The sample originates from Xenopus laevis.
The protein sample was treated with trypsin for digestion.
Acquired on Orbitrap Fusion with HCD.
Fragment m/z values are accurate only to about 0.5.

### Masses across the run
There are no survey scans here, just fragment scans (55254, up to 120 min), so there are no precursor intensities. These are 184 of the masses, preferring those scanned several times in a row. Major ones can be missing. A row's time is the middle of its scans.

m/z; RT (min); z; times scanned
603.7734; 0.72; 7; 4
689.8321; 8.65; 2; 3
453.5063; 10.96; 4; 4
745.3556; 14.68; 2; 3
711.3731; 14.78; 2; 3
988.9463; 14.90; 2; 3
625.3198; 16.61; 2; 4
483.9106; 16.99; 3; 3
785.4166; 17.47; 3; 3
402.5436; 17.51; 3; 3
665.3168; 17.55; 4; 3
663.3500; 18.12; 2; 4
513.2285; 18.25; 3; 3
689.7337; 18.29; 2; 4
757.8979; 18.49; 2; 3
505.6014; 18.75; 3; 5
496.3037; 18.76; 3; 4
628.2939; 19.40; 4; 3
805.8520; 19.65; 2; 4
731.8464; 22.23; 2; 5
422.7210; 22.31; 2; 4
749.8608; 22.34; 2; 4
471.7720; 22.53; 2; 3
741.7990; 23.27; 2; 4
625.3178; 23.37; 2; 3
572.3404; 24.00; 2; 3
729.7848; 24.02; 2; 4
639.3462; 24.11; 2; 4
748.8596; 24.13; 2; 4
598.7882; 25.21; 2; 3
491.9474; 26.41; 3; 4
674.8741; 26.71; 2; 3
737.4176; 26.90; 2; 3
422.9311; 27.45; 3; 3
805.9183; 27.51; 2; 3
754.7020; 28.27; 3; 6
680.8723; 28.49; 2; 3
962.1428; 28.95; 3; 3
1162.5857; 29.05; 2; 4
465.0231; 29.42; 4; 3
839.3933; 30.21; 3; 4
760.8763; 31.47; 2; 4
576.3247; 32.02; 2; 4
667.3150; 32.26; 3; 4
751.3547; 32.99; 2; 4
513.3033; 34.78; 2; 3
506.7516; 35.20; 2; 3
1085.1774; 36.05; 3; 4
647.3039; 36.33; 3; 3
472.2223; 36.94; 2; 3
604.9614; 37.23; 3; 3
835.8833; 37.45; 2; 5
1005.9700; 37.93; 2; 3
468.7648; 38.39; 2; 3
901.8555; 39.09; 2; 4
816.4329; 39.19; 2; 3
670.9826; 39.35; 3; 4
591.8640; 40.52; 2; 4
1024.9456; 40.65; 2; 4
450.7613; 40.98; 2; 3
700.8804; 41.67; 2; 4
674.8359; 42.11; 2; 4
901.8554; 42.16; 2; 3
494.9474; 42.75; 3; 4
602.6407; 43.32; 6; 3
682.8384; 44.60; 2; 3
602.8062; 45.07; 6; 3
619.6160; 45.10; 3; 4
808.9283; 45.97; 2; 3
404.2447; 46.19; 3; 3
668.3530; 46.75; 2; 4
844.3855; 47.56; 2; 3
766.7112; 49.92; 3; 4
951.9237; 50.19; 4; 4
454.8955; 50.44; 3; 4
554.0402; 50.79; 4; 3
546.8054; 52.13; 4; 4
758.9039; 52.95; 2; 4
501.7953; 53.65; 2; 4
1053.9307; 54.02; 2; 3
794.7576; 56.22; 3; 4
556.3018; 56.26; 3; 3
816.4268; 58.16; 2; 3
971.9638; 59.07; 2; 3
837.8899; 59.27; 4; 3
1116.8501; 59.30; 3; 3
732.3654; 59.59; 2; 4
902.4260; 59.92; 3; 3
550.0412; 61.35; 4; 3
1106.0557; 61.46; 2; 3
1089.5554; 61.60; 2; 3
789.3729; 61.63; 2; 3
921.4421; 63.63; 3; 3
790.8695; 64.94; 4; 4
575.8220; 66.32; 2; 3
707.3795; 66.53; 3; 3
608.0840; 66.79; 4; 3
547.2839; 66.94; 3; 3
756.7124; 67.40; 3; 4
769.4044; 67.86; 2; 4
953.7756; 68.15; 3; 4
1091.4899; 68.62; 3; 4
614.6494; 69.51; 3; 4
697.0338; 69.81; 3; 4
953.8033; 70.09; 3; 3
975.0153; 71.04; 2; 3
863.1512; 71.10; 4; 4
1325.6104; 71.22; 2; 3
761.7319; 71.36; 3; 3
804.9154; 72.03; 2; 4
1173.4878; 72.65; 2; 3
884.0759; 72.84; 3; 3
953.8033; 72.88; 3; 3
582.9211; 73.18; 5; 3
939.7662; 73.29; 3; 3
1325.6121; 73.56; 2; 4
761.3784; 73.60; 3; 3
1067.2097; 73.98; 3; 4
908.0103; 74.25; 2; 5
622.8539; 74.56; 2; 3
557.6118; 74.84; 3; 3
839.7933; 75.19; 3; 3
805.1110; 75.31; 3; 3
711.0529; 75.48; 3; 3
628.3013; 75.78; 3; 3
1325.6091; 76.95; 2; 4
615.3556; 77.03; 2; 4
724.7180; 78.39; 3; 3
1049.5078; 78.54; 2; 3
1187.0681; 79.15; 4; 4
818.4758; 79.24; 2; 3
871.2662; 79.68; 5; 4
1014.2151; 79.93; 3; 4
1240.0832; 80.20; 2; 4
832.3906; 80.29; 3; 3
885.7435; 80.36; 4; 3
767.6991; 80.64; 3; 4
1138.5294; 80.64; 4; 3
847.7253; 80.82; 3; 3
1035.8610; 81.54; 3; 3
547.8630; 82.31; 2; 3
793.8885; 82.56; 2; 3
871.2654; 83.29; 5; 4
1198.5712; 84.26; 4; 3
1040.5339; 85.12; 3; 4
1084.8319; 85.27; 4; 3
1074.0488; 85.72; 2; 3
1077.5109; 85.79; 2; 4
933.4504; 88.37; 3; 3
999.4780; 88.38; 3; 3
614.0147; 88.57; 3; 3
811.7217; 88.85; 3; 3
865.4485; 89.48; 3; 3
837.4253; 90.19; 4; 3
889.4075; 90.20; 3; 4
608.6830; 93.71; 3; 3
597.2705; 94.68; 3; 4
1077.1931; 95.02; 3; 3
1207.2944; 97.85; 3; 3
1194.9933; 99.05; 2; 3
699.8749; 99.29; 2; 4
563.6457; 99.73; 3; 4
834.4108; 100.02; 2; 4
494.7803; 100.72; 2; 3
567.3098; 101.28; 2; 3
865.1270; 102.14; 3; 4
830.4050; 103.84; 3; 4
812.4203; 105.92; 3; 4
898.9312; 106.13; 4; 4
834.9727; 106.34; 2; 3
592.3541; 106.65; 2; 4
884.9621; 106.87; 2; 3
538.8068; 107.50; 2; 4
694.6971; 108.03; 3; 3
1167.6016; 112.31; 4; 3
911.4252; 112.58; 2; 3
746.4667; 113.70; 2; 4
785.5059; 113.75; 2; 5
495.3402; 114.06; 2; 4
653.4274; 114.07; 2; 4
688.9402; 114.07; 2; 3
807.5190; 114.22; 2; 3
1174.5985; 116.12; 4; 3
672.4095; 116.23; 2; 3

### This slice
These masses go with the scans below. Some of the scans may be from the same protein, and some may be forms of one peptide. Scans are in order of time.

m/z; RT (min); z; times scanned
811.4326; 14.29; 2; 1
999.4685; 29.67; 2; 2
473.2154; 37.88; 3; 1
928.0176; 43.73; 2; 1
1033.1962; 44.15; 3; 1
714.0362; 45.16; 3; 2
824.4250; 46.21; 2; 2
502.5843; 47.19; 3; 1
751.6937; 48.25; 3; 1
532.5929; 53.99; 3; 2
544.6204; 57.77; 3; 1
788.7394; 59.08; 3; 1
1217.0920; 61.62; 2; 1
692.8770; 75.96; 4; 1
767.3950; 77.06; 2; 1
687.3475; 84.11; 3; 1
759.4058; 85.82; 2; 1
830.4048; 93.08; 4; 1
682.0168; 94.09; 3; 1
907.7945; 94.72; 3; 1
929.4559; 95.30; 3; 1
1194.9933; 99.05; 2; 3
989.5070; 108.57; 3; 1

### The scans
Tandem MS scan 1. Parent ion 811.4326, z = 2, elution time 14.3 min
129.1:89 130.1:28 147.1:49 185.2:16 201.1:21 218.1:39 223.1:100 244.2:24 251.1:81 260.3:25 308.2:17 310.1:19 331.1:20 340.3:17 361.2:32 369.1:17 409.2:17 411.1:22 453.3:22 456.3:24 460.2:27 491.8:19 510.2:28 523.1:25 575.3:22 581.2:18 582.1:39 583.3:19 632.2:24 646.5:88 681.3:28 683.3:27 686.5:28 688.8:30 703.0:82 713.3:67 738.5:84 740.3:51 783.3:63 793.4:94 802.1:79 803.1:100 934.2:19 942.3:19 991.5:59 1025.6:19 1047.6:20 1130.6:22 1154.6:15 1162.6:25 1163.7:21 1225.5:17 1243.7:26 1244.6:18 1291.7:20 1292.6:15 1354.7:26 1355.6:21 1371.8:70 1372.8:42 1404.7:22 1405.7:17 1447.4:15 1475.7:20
Call: HIQLAVRNDDELAK (prob. 90%)
Source protein: Histone H2A (h2ac1.S, Q6DKE3)
Peaks accounted for:
y1-H2O 129.1
y1 147.1
y2-NH3 201.1
y2 218.1
a2 223.1
b2 251.1
y3 331.1
b3-H2O 361.2
y4 460.2
y5 575.3
b10++ 582.1
b11++ 646.5
y12++ 686.5
b12++ 703.0
b13++ 738.5
parent-H2O++ 802.1
y8-H2O 942.3
b9 1047.6
y10 1130.6
b10 1162.6
b10 iso1 1163.7
y11-H2O 1225.5
y11 1243.7
y11 iso1 1244.6
b11 1291.7
b11 iso1 1292.6
y12-NH3 1354.7
y12-NH3 iso1 1355.6
y12 1371.8
y12 iso1 1372.8
b12 1404.7
b12 iso1 1405.7
b13 1475.7

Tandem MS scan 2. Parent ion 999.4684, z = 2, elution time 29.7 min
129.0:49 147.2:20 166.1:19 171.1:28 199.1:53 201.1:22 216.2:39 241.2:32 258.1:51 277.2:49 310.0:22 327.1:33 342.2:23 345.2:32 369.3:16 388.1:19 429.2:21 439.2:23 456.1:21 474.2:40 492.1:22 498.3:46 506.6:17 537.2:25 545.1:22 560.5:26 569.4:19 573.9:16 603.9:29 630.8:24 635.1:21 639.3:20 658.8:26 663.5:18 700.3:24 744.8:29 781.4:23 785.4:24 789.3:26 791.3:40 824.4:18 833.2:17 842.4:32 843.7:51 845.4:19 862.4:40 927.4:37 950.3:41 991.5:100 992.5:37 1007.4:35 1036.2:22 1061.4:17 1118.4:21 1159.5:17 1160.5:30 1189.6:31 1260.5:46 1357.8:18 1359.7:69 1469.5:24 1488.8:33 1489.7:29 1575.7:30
Call: TVKGSSSSQEPTAVESQEF (prob. 99%)
Source protein: Histone H2A (h2ac1.S, Q6DKE3)
Peaks accounted for:
y1 166.1
b2 201.1
b4-NH3 369.3
b13++ 630.8
y5 639.3
b9-NH3 845.4
b9 862.4
b10 991.5
b10 iso1 992.5
y9 1007.4
y10-H2O 1118.4
b12 1189.6
b13 1260.5
b14 1359.7
b15 1488.8
b15 iso1 1489.7
b16 1575.7

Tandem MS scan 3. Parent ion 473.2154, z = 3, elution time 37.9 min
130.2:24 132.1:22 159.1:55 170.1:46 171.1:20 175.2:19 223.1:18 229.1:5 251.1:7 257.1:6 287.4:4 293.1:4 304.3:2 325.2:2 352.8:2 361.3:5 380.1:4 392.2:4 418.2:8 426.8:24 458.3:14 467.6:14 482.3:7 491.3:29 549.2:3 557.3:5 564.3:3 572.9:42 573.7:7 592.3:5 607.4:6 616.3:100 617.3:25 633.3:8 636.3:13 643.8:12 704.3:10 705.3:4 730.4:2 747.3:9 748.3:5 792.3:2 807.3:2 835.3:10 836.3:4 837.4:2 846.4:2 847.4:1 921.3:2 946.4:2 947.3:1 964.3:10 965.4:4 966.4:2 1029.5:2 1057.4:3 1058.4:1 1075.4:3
Call: WSYEMFRNER (prob. 99%)
Source protein: acetyl-CoA carboxylase (LOC108715603, A0A1L8HZX3)
Peaks accounted for:
immonium W 159.1
y1 175.2
y2 304.3
y5++ 361.3
y3 418.2
y6++ 426.8
parent-H2O+++ 467.6
y7-H2O++ 482.3
y7++ 491.3
y4-NH3 557.3
y8++ 572.9
y9-H2O++ 607.4
y9++ 616.3
y5-NH3 704.3
y5-NH3 iso1 705.3
y6-NH3 835.3
y6-NH3 iso1 836.3
y7-NH3 964.3
y7-NH3 iso1 965.4

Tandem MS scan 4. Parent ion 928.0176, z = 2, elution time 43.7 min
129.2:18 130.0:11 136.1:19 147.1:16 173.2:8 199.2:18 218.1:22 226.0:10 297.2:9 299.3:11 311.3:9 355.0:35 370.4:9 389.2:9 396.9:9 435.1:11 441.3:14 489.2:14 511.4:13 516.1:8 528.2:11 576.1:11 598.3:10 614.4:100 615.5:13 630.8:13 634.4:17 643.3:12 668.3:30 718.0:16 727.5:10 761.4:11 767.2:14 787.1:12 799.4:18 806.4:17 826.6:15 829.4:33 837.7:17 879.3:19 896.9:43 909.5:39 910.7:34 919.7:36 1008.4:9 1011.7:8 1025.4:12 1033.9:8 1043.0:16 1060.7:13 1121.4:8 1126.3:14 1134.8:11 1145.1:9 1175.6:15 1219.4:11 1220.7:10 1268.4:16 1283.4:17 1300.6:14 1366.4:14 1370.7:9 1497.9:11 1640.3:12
Call: VVLENEEVRAGAVSALAK (prob. 99%)
Source protein: Coatomer subunit gamma (XELAEV_18024004mg, A0A974HPU5)
Peaks accounted for:
y1-H2O 129.2
y1 147.1
b2 199.2
y2 218.1
b4 441.3
y5 489.2
b12++ 634.4
b14++ 727.5
y16++ 829.4
y13 1300.6

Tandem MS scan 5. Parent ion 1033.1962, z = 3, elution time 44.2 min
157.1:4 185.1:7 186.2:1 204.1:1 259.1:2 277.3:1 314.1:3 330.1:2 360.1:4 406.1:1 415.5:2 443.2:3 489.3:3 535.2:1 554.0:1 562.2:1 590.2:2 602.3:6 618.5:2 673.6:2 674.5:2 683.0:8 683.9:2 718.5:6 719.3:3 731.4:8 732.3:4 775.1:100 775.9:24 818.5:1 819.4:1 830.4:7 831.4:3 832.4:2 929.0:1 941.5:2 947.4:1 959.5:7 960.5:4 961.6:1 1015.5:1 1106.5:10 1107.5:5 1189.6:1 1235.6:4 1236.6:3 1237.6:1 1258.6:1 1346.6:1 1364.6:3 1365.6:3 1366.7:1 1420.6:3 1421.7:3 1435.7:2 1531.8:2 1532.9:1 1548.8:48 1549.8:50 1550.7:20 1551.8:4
Call: AELSLHDLQERLQKAQEEHHTVEVEK via the M+1 peak (prob. 20%) / GQGLVDETYIKQESNGKPPVKQTVEAQGP (prob. 15%)
Another sequence also explains some of the peaks.
Fragments explained for the leading candidate:
y2-NH3 259.1
b3 314.1
y15+++ 602.3
y11++ 683.0
y12++ 718.5
y11 1364.6

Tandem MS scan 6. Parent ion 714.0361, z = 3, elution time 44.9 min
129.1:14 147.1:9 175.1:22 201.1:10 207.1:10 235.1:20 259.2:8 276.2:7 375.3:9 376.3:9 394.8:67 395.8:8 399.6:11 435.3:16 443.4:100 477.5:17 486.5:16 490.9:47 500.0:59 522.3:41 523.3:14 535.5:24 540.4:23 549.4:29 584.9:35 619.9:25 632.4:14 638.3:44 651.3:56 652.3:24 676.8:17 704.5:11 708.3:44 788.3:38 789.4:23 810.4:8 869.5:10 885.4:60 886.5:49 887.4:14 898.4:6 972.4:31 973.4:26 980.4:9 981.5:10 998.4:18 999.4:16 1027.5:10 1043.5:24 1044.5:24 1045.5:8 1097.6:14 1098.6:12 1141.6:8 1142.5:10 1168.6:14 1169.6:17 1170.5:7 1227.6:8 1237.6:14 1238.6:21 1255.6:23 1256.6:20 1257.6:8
Call: LDLHRDFTVASPHEFVTR (prob. 99%)
Source protein: acetyl-CoA carboxylase (LOC108715603, A0A1L8HZX3)
Peaks accounted for:
y1 175.1
a2 201.1
y2-NH3 259.2
y2 276.2
y3 375.3
y6++ 394.8
y7++ 443.4
b8++ 500.0
y4 522.3
y4 iso1 523.3
b9-H2O++ or b14+++ 540.4
b9++ 549.4
b10++ 584.9
y16+++ 638.3
y5 651.3
y5 iso1 652.3
b12++ 676.8
parent-H2O+++ 708.3
y6 788.3
y6 iso1 789.4
b14++ 810.4
y7 885.4
y8 972.4
b8-H2O 980.4
b8-NH3 981.5
b8 998.4
y9 1043.5
b9 1097.6
b9 iso1 1098.6
y10 1142.5
b10 1168.6
b11-H2O 1237.6
b11-NH3 1238.6
b11 1255.6
b11 iso1 1256.6

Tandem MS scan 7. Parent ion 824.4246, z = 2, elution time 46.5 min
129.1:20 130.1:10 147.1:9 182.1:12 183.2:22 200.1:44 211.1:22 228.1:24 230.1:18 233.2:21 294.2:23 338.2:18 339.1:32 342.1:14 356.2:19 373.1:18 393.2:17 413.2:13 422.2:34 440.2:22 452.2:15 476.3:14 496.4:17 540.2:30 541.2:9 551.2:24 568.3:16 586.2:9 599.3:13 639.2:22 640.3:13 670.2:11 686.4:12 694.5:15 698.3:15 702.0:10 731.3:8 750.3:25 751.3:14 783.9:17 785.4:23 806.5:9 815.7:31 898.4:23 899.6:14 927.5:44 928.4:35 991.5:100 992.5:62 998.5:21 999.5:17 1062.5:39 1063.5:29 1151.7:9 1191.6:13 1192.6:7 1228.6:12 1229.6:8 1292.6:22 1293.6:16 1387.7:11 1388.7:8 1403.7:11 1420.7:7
Call: QVQTEAPGSPIFVM[Oxidation]K (prob. 99%)
Source protein: acetyl-CoA carboxylase (LOC108715603, A0A1L8HZX3)
Peaks accounted for:
y1-H2O 129.1
y1 147.1
a2 200.1
b2-NH3 211.1
b2 228.1
y2 294.2
b3-H2O 338.2
b3-NH3 339.1
b3 356.2
y3 393.2
b4-NH3 440.2
y9++ 496.4
y4 540.2
y4 iso1 541.2
b5-H2O 568.3
b5 586.2
b6-H2O 639.2
y6 750.3
y6 iso1 751.3
parent-H2O++ 815.7
b9 898.4
b9 iso1 899.6
y9 991.5
y9 iso1 992.5
y10 1062.5
y10 iso1 1063.5
y11 1191.6
y11 iso1 1192.6
y12 1292.6
y12 iso1 1293.6
y13-NH3 1403.7
y13 1420.7

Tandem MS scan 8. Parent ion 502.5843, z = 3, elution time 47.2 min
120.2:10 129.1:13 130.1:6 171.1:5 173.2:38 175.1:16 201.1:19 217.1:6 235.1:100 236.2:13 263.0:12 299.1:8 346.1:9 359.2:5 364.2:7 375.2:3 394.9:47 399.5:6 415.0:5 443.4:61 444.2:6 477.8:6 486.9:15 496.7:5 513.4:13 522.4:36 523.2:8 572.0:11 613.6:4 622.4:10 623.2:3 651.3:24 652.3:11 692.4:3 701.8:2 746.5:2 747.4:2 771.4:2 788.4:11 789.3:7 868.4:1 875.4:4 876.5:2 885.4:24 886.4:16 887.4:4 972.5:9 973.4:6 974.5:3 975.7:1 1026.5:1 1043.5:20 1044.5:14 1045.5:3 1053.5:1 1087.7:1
Against scan 6, the neutral mass is about 634.36 Da lighter. Shared peaks include scan 6's y3, y5, y6, y6++, y7, y7++, y8 and y9. Shifted by that mass: scan 6's b8 to 364.2 (b3 here).
Call: DFTVASPHEFVTR (prob. 99%)
Source protein: acetyl-CoA carboxylase (LOC108715603, A0A1L8HZX3)
Peaks accounted for:
immonium F 120.2
y1 175.1
a2 235.1
b2 263.0
b3-H2O 346.1
b3 364.2
y3 375.2
y6++ 394.9
y7++ 443.4
y8-H2O++ 477.8
y8++ 486.9
parent-H2O+++ 496.7
y9-H2O++ 513.4
y9++ or y4 522.4
y10++ 572.0
y11++ 622.4
y5 651.3
y5 iso1 652.3
y6 788.4
y6 iso1 789.3
y7 885.4
y7 iso1 886.4
y8 972.5
y8 iso1 973.4
y9 1043.5
y9 iso1 1044.5

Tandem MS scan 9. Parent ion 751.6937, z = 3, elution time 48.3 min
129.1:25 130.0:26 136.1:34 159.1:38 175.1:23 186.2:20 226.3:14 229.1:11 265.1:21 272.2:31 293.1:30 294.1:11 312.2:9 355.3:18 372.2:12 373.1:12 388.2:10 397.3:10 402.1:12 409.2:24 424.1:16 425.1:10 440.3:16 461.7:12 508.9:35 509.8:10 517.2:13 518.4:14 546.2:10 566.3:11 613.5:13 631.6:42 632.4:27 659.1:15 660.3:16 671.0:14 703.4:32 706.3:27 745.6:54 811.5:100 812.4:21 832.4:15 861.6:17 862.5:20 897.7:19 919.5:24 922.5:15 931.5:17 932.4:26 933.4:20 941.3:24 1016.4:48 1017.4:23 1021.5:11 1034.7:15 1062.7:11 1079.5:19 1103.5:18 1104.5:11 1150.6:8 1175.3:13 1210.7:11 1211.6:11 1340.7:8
Call: MPKPPIEEVESPSEADDNLR (prob. 99%)
Source protein: acetyl-CoA carboxylase (LOC108715603, A0A1L8HZX3)
Peaks accounted for:
y1 175.1
b2 229.1
b7++ 397.3
b8++ 461.7
y9++ 508.9
y4 517.2
y5 632.4
b12-H2O++ 659.1
y6 703.4
parent-H2O+++ 745.6
b15++ 811.5
y7 832.4
y8 919.5
b8 922.5
y9 1016.4
y9 iso1 1017.4
b9 1021.5
y10 1103.5
y10 iso1 1104.5
b10 1150.6

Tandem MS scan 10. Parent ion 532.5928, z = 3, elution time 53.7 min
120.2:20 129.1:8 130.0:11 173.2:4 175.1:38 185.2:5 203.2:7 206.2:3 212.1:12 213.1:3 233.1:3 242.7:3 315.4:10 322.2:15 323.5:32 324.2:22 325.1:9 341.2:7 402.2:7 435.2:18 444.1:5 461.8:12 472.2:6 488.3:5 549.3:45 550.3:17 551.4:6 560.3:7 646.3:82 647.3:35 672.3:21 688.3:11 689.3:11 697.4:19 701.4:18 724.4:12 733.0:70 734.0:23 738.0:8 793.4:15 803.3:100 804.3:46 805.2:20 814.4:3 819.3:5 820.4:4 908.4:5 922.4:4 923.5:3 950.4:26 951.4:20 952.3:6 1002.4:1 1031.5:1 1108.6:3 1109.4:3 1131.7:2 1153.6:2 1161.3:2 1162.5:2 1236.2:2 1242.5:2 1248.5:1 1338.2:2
Call: MAERAEDFPNLFR (prob. 99%)
Source protein: acetyl-CoA carboxylase (LOC108715603, A0A1L8HZX3)
Peaks accounted for:
immonium F 120.2
y1 175.1
b2-H2O 185.2
b2 203.2
y2 322.2
y5++ 323.5
b7++ 402.2
y3 435.2
b4 488.3
y4 549.3
y4 iso1 550.3
y5 646.3
y5 iso1 647.3
b6 688.3
y11++ 697.4
y12++ 733.0
y6 793.4
b7 803.3
b7 iso1 804.3
y7 908.4
b8 950.4
b8 iso1 951.4
y9 1108.6

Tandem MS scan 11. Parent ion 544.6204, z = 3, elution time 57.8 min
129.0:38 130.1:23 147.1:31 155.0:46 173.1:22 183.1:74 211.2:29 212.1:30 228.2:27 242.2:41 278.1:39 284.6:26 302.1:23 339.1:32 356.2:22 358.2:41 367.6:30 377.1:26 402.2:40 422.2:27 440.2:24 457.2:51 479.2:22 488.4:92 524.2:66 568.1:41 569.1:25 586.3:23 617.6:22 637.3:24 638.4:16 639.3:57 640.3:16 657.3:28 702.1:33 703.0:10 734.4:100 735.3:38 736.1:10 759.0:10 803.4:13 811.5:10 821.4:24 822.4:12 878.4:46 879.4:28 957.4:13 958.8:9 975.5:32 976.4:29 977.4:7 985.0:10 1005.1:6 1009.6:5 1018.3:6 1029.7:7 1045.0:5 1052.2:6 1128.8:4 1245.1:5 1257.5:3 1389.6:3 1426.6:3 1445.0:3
Relative to scan 7, this peptide measures about 16.00 Da lighter. Recurring here: that scan's b2, b3, b5 and y1. Moved by the same mass: that scan's y2 to 278.1, y3 to 377.1, y4 to 524.2, y6 to 734.4, y9 to 975.5.
Call: QVQTEAPGSPIFVMK (prob. 99%)
Source protein: acetyl-CoA carboxylase (LOC108715603, A0A1L8HZX3)
Peaks accounted for:
y1-H2O 129.0
y1 147.1
b2-NH3 211.2
b2 228.2
y2 278.1
b3-NH3 339.1
b3 356.2
y6++ 367.6
y3 377.1
b4-NH3 or y8++ 440.2
b4 457.2
y9-H2O++ 479.2
y9++ 488.4
y4 524.2
b5 586.3
y5 637.3
y12++ or b6-H2O 639.3
b6 657.3
y6 734.4
y6 iso1 735.3
y7-H2O 803.4
y7 821.4
y7 iso1 822.4
y8 878.4
y8 iso1 879.4
y9 975.5

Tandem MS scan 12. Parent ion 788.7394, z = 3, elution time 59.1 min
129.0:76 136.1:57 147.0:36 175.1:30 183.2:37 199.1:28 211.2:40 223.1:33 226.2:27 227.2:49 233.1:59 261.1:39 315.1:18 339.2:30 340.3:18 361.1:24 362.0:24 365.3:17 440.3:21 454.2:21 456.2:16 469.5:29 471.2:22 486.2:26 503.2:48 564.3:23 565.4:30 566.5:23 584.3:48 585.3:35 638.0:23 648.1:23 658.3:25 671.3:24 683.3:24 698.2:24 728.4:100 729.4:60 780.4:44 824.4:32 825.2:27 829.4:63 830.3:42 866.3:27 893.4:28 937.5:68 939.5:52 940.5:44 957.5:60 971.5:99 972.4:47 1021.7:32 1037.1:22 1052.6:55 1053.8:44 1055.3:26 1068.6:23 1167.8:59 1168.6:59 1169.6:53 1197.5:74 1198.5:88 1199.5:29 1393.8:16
Call: MEPGRGPVFPEPLQTPQDLQK (prob. 99%)
Source protein: a variant or close relative of Uroporphyrinogen decarboxylase (XELAEV_18023077mg, A0A974HNR6)
Peaks accounted for:
y1 147.0
a2 233.1
b2 261.1
b9++ or y4-NH3 486.2
y4 503.2
y10++ 584.3
b12++ 648.1
y6 728.4
y6 iso1 729.4
b8 824.4
y7 829.4
y7 iso1 830.3
y8 957.5
b9 971.5
b9 iso1 972.4
y19++ 1052.6
b10 1068.6
y10 1167.8
b11 1197.5
y12 1393.8

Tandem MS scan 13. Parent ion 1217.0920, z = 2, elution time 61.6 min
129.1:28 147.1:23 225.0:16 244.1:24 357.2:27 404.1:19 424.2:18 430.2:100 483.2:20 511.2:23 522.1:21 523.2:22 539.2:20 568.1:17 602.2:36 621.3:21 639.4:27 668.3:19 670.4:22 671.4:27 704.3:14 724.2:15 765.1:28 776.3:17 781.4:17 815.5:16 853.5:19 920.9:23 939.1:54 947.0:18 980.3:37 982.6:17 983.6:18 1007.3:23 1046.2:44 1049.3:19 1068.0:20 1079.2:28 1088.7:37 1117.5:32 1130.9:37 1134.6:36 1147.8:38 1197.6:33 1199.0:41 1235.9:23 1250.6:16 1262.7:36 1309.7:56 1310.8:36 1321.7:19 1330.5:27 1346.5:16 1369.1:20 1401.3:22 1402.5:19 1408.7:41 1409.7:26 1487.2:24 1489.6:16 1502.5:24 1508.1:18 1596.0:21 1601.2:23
Call: SLGPDSPGGASVVLEQSSYTAPEGK (prob. 90%)
Source protein: Forkhead box protein I2-B (foxi2-b, Q63ZH2)
Peaks accounted for:
y1-H2O 129.1
y1 147.1
y4 430.2
y5-H2O 483.2
b6-H2O 539.2
y6 602.2
y7 765.1
y19++ or y9 939.1
y20++ 982.6
y10-H2O 1049.3
y22++ 1088.7
y23++ 1117.5
y12 1309.7
y12 iso1 1310.8
y13 1408.7
y13 iso1 1409.7
y14-H2O 1489.6

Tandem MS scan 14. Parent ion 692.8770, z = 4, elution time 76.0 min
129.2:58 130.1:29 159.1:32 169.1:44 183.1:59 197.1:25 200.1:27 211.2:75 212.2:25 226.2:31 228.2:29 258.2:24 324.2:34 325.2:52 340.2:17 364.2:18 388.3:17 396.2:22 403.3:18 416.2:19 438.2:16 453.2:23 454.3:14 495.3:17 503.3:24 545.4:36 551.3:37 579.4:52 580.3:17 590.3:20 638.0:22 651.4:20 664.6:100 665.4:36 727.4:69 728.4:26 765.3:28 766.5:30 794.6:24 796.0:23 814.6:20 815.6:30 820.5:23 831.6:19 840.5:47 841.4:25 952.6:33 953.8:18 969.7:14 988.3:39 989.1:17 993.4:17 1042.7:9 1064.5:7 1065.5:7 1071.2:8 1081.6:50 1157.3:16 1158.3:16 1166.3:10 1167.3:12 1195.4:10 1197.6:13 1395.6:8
Call: IPVQAVWAGWGHASENPKLPELLQK (prob. 99%)
Source protein: acetyl-CoA carboxylase (LOC108715603, A0A1L8HZX3)
Peaks accounted for:
y1-H2O 129.2
immonium W 159.1
a2 183.1
b2 211.2
y2-NH3 258.2
y6++ 364.2
y3 388.3
b4 438.2
b6-H2O or y10++ 590.3
y6 727.4
y6 iso1 728.4
a7 766.5
b7 or b22+++ 794.6
y22+++ 820.5
y7 840.5
y7 iso1 841.4
y17++ 952.6
y18++ 988.3
y9 1065.5
y19++ 1081.6
y21-H2O++ 1157.3
y21++ 1166.3
y12 1395.6

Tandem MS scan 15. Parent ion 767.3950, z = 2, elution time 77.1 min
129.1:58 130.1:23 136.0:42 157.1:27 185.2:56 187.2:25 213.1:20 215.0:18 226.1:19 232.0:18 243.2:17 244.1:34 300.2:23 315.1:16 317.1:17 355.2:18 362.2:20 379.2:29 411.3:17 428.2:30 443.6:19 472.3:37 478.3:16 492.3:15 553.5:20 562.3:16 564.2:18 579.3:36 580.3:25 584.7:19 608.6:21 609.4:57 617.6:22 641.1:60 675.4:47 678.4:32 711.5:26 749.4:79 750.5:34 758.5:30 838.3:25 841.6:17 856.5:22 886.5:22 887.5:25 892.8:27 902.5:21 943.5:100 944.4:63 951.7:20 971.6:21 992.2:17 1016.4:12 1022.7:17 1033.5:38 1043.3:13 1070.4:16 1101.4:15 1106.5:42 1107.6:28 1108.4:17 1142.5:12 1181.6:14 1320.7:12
Call: LADQYGHAVSLFGR (prob. 99%)
Source protein: acetyl-CoA carboxylase (LOC108715603, A0A1L8HZX3)
Peaks accounted for:
immonium Y 136.0
a2 or y1-H2O 157.1
b2 185.2
y2 232.0
b3 300.2
y3-NH3 362.2
y3 379.2
b4-NH3 411.3
b4 428.2
y8++ 443.6
y9++ 472.3
b9++ 478.3
y4 492.3
y5-NH3 562.3
y5 579.3
y12++ 675.4
y6 678.4
y7 749.4
y7 iso1 750.5
parent-H2O++ 758.5
b8-H2O 838.3
b8 856.5
y8 886.5
y9 943.5
y9 iso1 944.4
y10 1106.5
y10 iso1 1107.6

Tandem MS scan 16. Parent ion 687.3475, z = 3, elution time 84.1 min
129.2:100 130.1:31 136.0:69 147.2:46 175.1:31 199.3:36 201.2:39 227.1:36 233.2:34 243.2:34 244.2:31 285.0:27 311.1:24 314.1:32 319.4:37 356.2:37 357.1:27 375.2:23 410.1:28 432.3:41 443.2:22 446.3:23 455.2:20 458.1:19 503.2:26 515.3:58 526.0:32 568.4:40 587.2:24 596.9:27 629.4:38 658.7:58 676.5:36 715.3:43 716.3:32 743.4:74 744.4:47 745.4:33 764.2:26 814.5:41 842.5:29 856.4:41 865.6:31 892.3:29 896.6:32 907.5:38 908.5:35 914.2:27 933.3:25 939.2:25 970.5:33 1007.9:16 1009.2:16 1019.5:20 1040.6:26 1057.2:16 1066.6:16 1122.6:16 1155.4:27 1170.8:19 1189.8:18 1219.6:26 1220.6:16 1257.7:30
Call: QNIAFLGPPSQAM[Oxidation]WALGDK (prob. 98%)
Source protein: acetyl-CoA carboxylase (LOC108715603, A0A1L8HZX3)
Peaks accounted for:
y1-H2O 129.2
y1 147.2
b2 243.2
y3 319.4
b3 356.2
y4 432.3
y5 503.2
b11-H2O++ 568.4
y12++ 658.7
y8 907.5
y10 1122.6
y11 1219.6
y11 iso1 1220.6

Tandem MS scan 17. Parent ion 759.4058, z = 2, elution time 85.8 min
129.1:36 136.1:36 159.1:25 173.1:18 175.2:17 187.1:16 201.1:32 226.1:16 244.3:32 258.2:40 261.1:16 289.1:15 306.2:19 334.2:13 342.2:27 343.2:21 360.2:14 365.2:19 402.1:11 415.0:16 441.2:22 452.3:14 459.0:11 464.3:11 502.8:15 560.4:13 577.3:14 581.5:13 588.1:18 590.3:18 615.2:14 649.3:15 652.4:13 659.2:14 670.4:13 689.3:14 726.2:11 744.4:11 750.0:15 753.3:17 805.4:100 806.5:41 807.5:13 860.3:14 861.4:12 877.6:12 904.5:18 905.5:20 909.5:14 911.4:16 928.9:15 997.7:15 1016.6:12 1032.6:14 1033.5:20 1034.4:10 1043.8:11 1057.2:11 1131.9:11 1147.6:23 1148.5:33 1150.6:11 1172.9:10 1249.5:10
Call: AEGLDQVPMIVFAK (prob. 99%)
Source protein: Uroporphyrinogen decarboxylase (XELAEV_18023077mg, A0A974HNR6)
Peaks accounted for:
y1-H2O 129.1
a2 173.1
b2 201.1
b3 258.2
y3 365.2
y4 464.3
y5 577.3
y7 805.4
y7 iso1 806.5
y8 904.5
y9 1032.6
y10 1147.6

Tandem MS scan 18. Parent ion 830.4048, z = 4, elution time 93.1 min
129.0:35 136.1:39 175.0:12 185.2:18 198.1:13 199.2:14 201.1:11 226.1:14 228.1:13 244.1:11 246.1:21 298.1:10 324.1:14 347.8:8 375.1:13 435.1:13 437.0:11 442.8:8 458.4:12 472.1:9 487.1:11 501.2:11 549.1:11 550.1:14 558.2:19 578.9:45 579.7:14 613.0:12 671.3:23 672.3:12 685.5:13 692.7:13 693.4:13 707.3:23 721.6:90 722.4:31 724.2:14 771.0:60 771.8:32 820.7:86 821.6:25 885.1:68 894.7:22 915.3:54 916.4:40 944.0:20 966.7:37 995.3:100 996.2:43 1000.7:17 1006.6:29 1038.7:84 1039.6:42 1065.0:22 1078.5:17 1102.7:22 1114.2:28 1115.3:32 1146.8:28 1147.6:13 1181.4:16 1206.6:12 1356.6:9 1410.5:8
Call: DAHYALEDLSQSGYEVVGLDWTIRPQEAR (prob. 99%)
Source protein: Uroporphyrinogen decarboxylase (XELAEV_18023077mg, A0A974HNR6)
Peaks accounted for:
immonium Y 136.1
y1 175.0
y2-H2O 228.1
b4++ 244.1
y2 246.1
b3 324.1
y3 375.1
y7++ 435.1
b8++ 458.4
b4 487.1
b5 or b10++ 558.2
y9++ 578.9
b6 671.3
b6 iso1 672.3
y18+++ or y11++ 692.7
y12++ 721.6
y13++ 771.0
y14++ 820.7
y15++ 885.1
b8 915.3
b8 iso1 916.4
y16++ 966.7
y17++ 995.3
y18++ 1038.7
y19++ 1102.7
b10 1115.3

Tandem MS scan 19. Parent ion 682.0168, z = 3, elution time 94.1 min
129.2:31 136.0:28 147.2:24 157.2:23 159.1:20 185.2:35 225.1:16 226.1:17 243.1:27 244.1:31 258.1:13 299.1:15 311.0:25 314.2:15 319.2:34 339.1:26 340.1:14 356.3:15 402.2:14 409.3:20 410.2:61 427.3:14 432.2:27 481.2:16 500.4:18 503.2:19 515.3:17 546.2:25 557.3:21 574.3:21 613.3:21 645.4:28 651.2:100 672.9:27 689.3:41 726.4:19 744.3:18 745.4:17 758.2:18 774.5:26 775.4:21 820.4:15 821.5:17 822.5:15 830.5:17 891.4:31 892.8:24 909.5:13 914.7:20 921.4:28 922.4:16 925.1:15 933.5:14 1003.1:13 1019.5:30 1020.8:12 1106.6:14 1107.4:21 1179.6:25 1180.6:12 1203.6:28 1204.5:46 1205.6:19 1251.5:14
Against scan 16, the neutral mass is about 15.99 Da lighter. The peaks in common include that scan's b2, b3, y1, y3, y4 and y5. Moved by the same mass, divided by the ion's charge: that scan's y8 to 891.4, y10 to 1106.6, y11 to 1203.6, y12++ to 651.2.
Call: QNIAFLGPPSQAMWALGDK (prob. 99%)
Source protein: acetyl-CoA carboxylase (LOC108715603, A0A1L8HZX3)
Peaks accounted for:
y1-H2O 129.2
y1 147.2
immonium W 159.1
b2-H2O 225.1
b2 243.1
y2-H2O 244.1
y3 319.2
b3-NH3 339.1
b3 356.3
b4-H2O 409.3
b4-NH3 410.2
b4 427.3
y4 432.2
y5 503.2
b5-NH3 557.3
b5 574.3
y12++ 651.2
y6 689.3
b7-H2O 726.4
b7 744.3
y7 820.4
y8 891.4
y9 1019.5
y10 1106.6
y11 1203.6

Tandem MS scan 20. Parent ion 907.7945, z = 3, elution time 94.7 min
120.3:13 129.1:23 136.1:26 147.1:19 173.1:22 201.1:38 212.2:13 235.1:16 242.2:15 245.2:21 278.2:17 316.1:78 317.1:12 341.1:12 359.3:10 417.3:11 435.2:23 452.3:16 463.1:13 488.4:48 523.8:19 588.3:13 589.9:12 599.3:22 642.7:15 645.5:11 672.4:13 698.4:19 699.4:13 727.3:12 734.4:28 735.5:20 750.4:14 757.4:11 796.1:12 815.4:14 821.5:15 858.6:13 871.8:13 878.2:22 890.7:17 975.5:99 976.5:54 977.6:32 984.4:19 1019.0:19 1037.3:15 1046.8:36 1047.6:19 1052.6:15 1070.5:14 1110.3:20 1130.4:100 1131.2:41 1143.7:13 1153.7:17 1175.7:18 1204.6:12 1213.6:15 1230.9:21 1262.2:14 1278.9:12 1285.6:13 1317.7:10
Relative to scan 11, this peptide measures about 1089.52 Da heavier. Recurring here: scan 11's y1, y2, y6, y7, y9 and y9++. Shifted by that mass: that scan's b2 to 1317.7 (b11 here).
Call: AEDFPNLFRQVQTEAPGSPIFVMK (prob. 99%)
Source protein: acetyl-CoA carboxylase (LOC108715603, A0A1L8HZX3)
Peaks accounted for:
y1-H2O 129.1
y1 147.1
a2 173.1
b2 201.1
y2 278.2
b3 316.1
a4 435.2
b4 463.1
y9++ 488.4
y10++ 523.8
y11++ 588.3
y6 734.4
y7 821.5
y9 975.5
y9 iso1 976.5
y20++ 1130.4
y11 1175.7
b22-H2O++ 1213.6
b11 1317.7

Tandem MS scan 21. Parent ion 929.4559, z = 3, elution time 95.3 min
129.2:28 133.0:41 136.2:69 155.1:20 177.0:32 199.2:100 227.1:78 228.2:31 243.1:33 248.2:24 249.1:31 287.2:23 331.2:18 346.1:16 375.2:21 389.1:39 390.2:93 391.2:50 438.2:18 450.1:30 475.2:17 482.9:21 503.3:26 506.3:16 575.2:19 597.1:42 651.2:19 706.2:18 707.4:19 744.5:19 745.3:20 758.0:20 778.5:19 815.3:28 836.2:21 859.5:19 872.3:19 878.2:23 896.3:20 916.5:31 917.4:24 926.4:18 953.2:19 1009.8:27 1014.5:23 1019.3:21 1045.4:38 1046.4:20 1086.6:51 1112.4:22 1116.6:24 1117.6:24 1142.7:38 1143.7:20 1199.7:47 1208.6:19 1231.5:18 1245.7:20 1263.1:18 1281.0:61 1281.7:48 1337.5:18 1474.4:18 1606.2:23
Call: ILYLINQGEHMGATEATEAFFAMTK (prob. 99%)
Source protein: Coatomer subunit gamma (XELAEV_18024004mg, A0A974HPU5)
Peaks accounted for:
immonium Y 136.2
a2 199.2
b2 227.1
y2 248.2
b3 390.2
y4 450.1
b4 503.3
y5 597.1
y7 815.3
b15++ 836.2
y16++ 872.3
y8-H2O 926.4
y9 1045.4
y9 iso1 1046.4
y10 1116.6
y21++ 1142.7
y23++ 1281.0
y24++ 1337.5

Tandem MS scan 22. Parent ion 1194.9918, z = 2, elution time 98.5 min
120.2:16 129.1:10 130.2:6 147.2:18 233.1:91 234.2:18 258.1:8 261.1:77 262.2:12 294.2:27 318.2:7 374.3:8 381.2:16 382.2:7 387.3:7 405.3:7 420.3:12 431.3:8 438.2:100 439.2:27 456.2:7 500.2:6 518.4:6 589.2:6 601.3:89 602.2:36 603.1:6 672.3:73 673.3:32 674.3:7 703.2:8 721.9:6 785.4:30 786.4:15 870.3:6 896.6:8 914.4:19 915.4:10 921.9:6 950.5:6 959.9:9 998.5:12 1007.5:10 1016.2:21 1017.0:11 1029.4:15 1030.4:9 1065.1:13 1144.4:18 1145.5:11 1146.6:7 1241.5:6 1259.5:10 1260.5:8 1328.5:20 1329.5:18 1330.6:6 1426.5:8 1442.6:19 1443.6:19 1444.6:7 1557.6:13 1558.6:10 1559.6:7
Call: FILGSSEDNS[Phospho]DDDELAYGSFK (prob. 90%) / FILGSS[Phospho]EDNSDDDELAYGSFK (prob. 5%)
Same sequence; the site is what is uncertain.
Source protein: acetyl-CoA carboxylase (LOC108715603, A0A1L8HZX3)
Fragments explained for the leading candidate:
y1-H2O 129.1
y1 147.2
a2 233.1
b2 261.1
y2 294.2
b3 374.3
y3 381.2
y4-H2O 420.3
b4 431.3
y4 438.2
y4 iso1 439.2
b5-H2O 500.2
b5 518.4
y5 601.3
y5 iso1 602.2
y6 672.3
y6 iso1 673.3
y13-H3PO4++ 721.9
y7 785.4
y7 iso1 786.4
y8-H2O 896.6
y8 914.4
y8 iso1 915.4
y19-H3PO4++ 1016.2
y9 1029.4
y9 iso1 1030.4
y19++ 1065.1
y10 1144.4
y10 iso1 1145.5
y11-H2O 1241.5
y11 1259.5
y11 iso1 1260.5
y12-H3PO4 1328.5
y12-H3PO4 iso1 1329.5
y12 1426.5
y13-H3PO4 1442.6
y13-H3PO4 iso1 1443.6
y14-H3PO4 1557.6
y14-H3PO4 iso1 1558.6

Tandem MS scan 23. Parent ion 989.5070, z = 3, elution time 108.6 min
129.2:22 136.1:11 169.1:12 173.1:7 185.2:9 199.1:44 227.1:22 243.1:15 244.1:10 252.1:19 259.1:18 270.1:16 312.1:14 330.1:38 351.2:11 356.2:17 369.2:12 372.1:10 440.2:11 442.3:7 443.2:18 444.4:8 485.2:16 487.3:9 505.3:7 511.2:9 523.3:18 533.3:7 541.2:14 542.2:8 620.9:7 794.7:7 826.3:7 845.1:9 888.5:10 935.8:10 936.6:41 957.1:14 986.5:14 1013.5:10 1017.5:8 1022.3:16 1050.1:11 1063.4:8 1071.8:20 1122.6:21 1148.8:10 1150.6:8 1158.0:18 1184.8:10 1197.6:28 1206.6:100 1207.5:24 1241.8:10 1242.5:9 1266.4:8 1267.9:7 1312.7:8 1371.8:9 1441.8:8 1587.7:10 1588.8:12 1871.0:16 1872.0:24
Call: IIEEAPATVATPSVFEYMEQCAVRLAK (prob. 99%)
Source protein: acetyl-CoA carboxylase (LOC108715603, A0A1L8HZX3)
Peaks accounted for:
y1-H2O 129.2
immonium Y 136.1
a2 199.1
b2 227.1
b4++ 243.1
b3 356.2
b4 485.2
y4 487.3
y13++ 794.7
y8 888.5
y16++ 935.8
y17++ 986.5
y9 1017.5
y18++ 1022.3
y19++ 1071.8
y10 or y21-H2O++ 1148.8
y21++ 1158.0
y22++ 1206.6
y23++ 1241.8
y13 1587.7
y13 iso1 1588.8
y16 1871.0
y16 iso1 1872.0

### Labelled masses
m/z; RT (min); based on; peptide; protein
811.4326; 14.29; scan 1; HIQLAVRNDDELAK; h2ac1.S
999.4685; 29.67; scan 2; TVKGSSSSQEPTAVESQEF; h2ac1.S
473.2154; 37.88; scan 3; WSYEMFRNER; acetyl-CoA carboxylase (A0A1L8HZX3)
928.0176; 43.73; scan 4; VVLENEEVRAGAVSALAK; Coatomer subunit gamma (A0A974HPU5)
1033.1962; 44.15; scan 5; AELSLHDLQERLQKAQEEHHTVEVEK via the M+1 peak (only a guess); -
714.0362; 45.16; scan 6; LDLHRDFTVASPHEFVTR; acetyl-CoA carboxylase (A0A1L8HZX3)
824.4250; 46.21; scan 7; QVQTEAPGSPIFVM[Oxidation]K; acetyl-CoA carboxylase (A0A1L8HZX3)
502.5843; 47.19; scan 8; DFTVASPHEFVTR; acetyl-CoA carboxylase (A0A1L8HZX3)
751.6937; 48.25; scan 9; MPKPPIEEVESPSEADDNLR; acetyl-CoA carboxylase (A0A1L8HZX3)
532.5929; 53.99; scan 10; MAERAEDFPNLFR; acetyl-CoA carboxylase (A0A1L8HZX3)
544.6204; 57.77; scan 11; QVQTEAPGSPIFVMK; acetyl-CoA carboxylase (A0A1L8HZX3)
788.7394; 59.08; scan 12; MEPGRGPVFPEPLQTPQDLQK; a variant or close relative of Uroporphyrinogen decarboxylase (A0A974HNR6)
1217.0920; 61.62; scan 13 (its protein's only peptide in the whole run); SLGPDSPGGASVVLEQSSYTAPEGK; foxi2-b (rests on one peptide)
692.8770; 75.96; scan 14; IPVQAVWAGWGHASENPKLPELLQK; acetyl-CoA carboxylase (A0A1L8HZX3)
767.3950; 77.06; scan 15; LADQYGHAVSLFGR; acetyl-CoA carboxylase (A0A1L8HZX3)
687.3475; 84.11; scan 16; QNIAFLGPPSQAM[Oxidation]WALGDK; acetyl-CoA carboxylase (A0A1L8HZX3)
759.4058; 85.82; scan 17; AEGLDQVPMIVFAK; Uroporphyrinogen decarboxylase (A0A974HNR6)
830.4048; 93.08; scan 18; DAHYALEDLSQSGYEVVGLDWTIRPQEAR; Uroporphyrinogen decarboxylase (A0A974HNR6)
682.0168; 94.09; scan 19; QNIAFLGPPSQAMWALGDK; acetyl-CoA carboxylase (A0A1L8HZX3)
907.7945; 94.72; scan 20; AEDFPNLFRQVQTEAPGSPIFVMK; acetyl-CoA carboxylase (A0A1L8HZX3)
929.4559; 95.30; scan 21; ILYLINQGEHMGATEATEAFFAMTK; Coatomer subunit gamma (A0A974HPU5)
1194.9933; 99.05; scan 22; FILGSSEDNS[Phospho]DDDELAYGSFK (site uncertain); acetyl-CoA carboxylase (A0A1L8HZX3)
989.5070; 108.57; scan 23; IIEEAPATVATPSVFEYMEQCAVRLAK; acetyl-CoA carboxylase (A0A1L8HZX3)

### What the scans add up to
- Scans 1 and 2: 2 peptides of Histone H2A (h2ac1.S, Q6DKE3). These scans cover residues 83-96 and 121-139 of its 139 residues.
- Scans 3, 6, 7, 8, 9, 10, 11, 14, 15, 16, 19, 20, 22 and 23: 12 peptides of acetyl-CoA carboxylase (LOC108715603, A0A1L8HZX3). These scans cover residues 48-67, 128-148, 196-213, 242-251, 302-345, 426-453, 466-479 and 490-516 of its 2426 residues.
- Scans 4 and 21: 2 peptides of Coatomer subunit gamma (XELAEV_18024004mg, A0A974HPU5). These scans cover residues 51-75 and 480-497 of its 874 residues.
- Scans 12, 17 and 18: 3 peptides of Uroporphyrinogen decarboxylase (XELAEV_18023077mg, A0A974HNR6) or of its close relatives.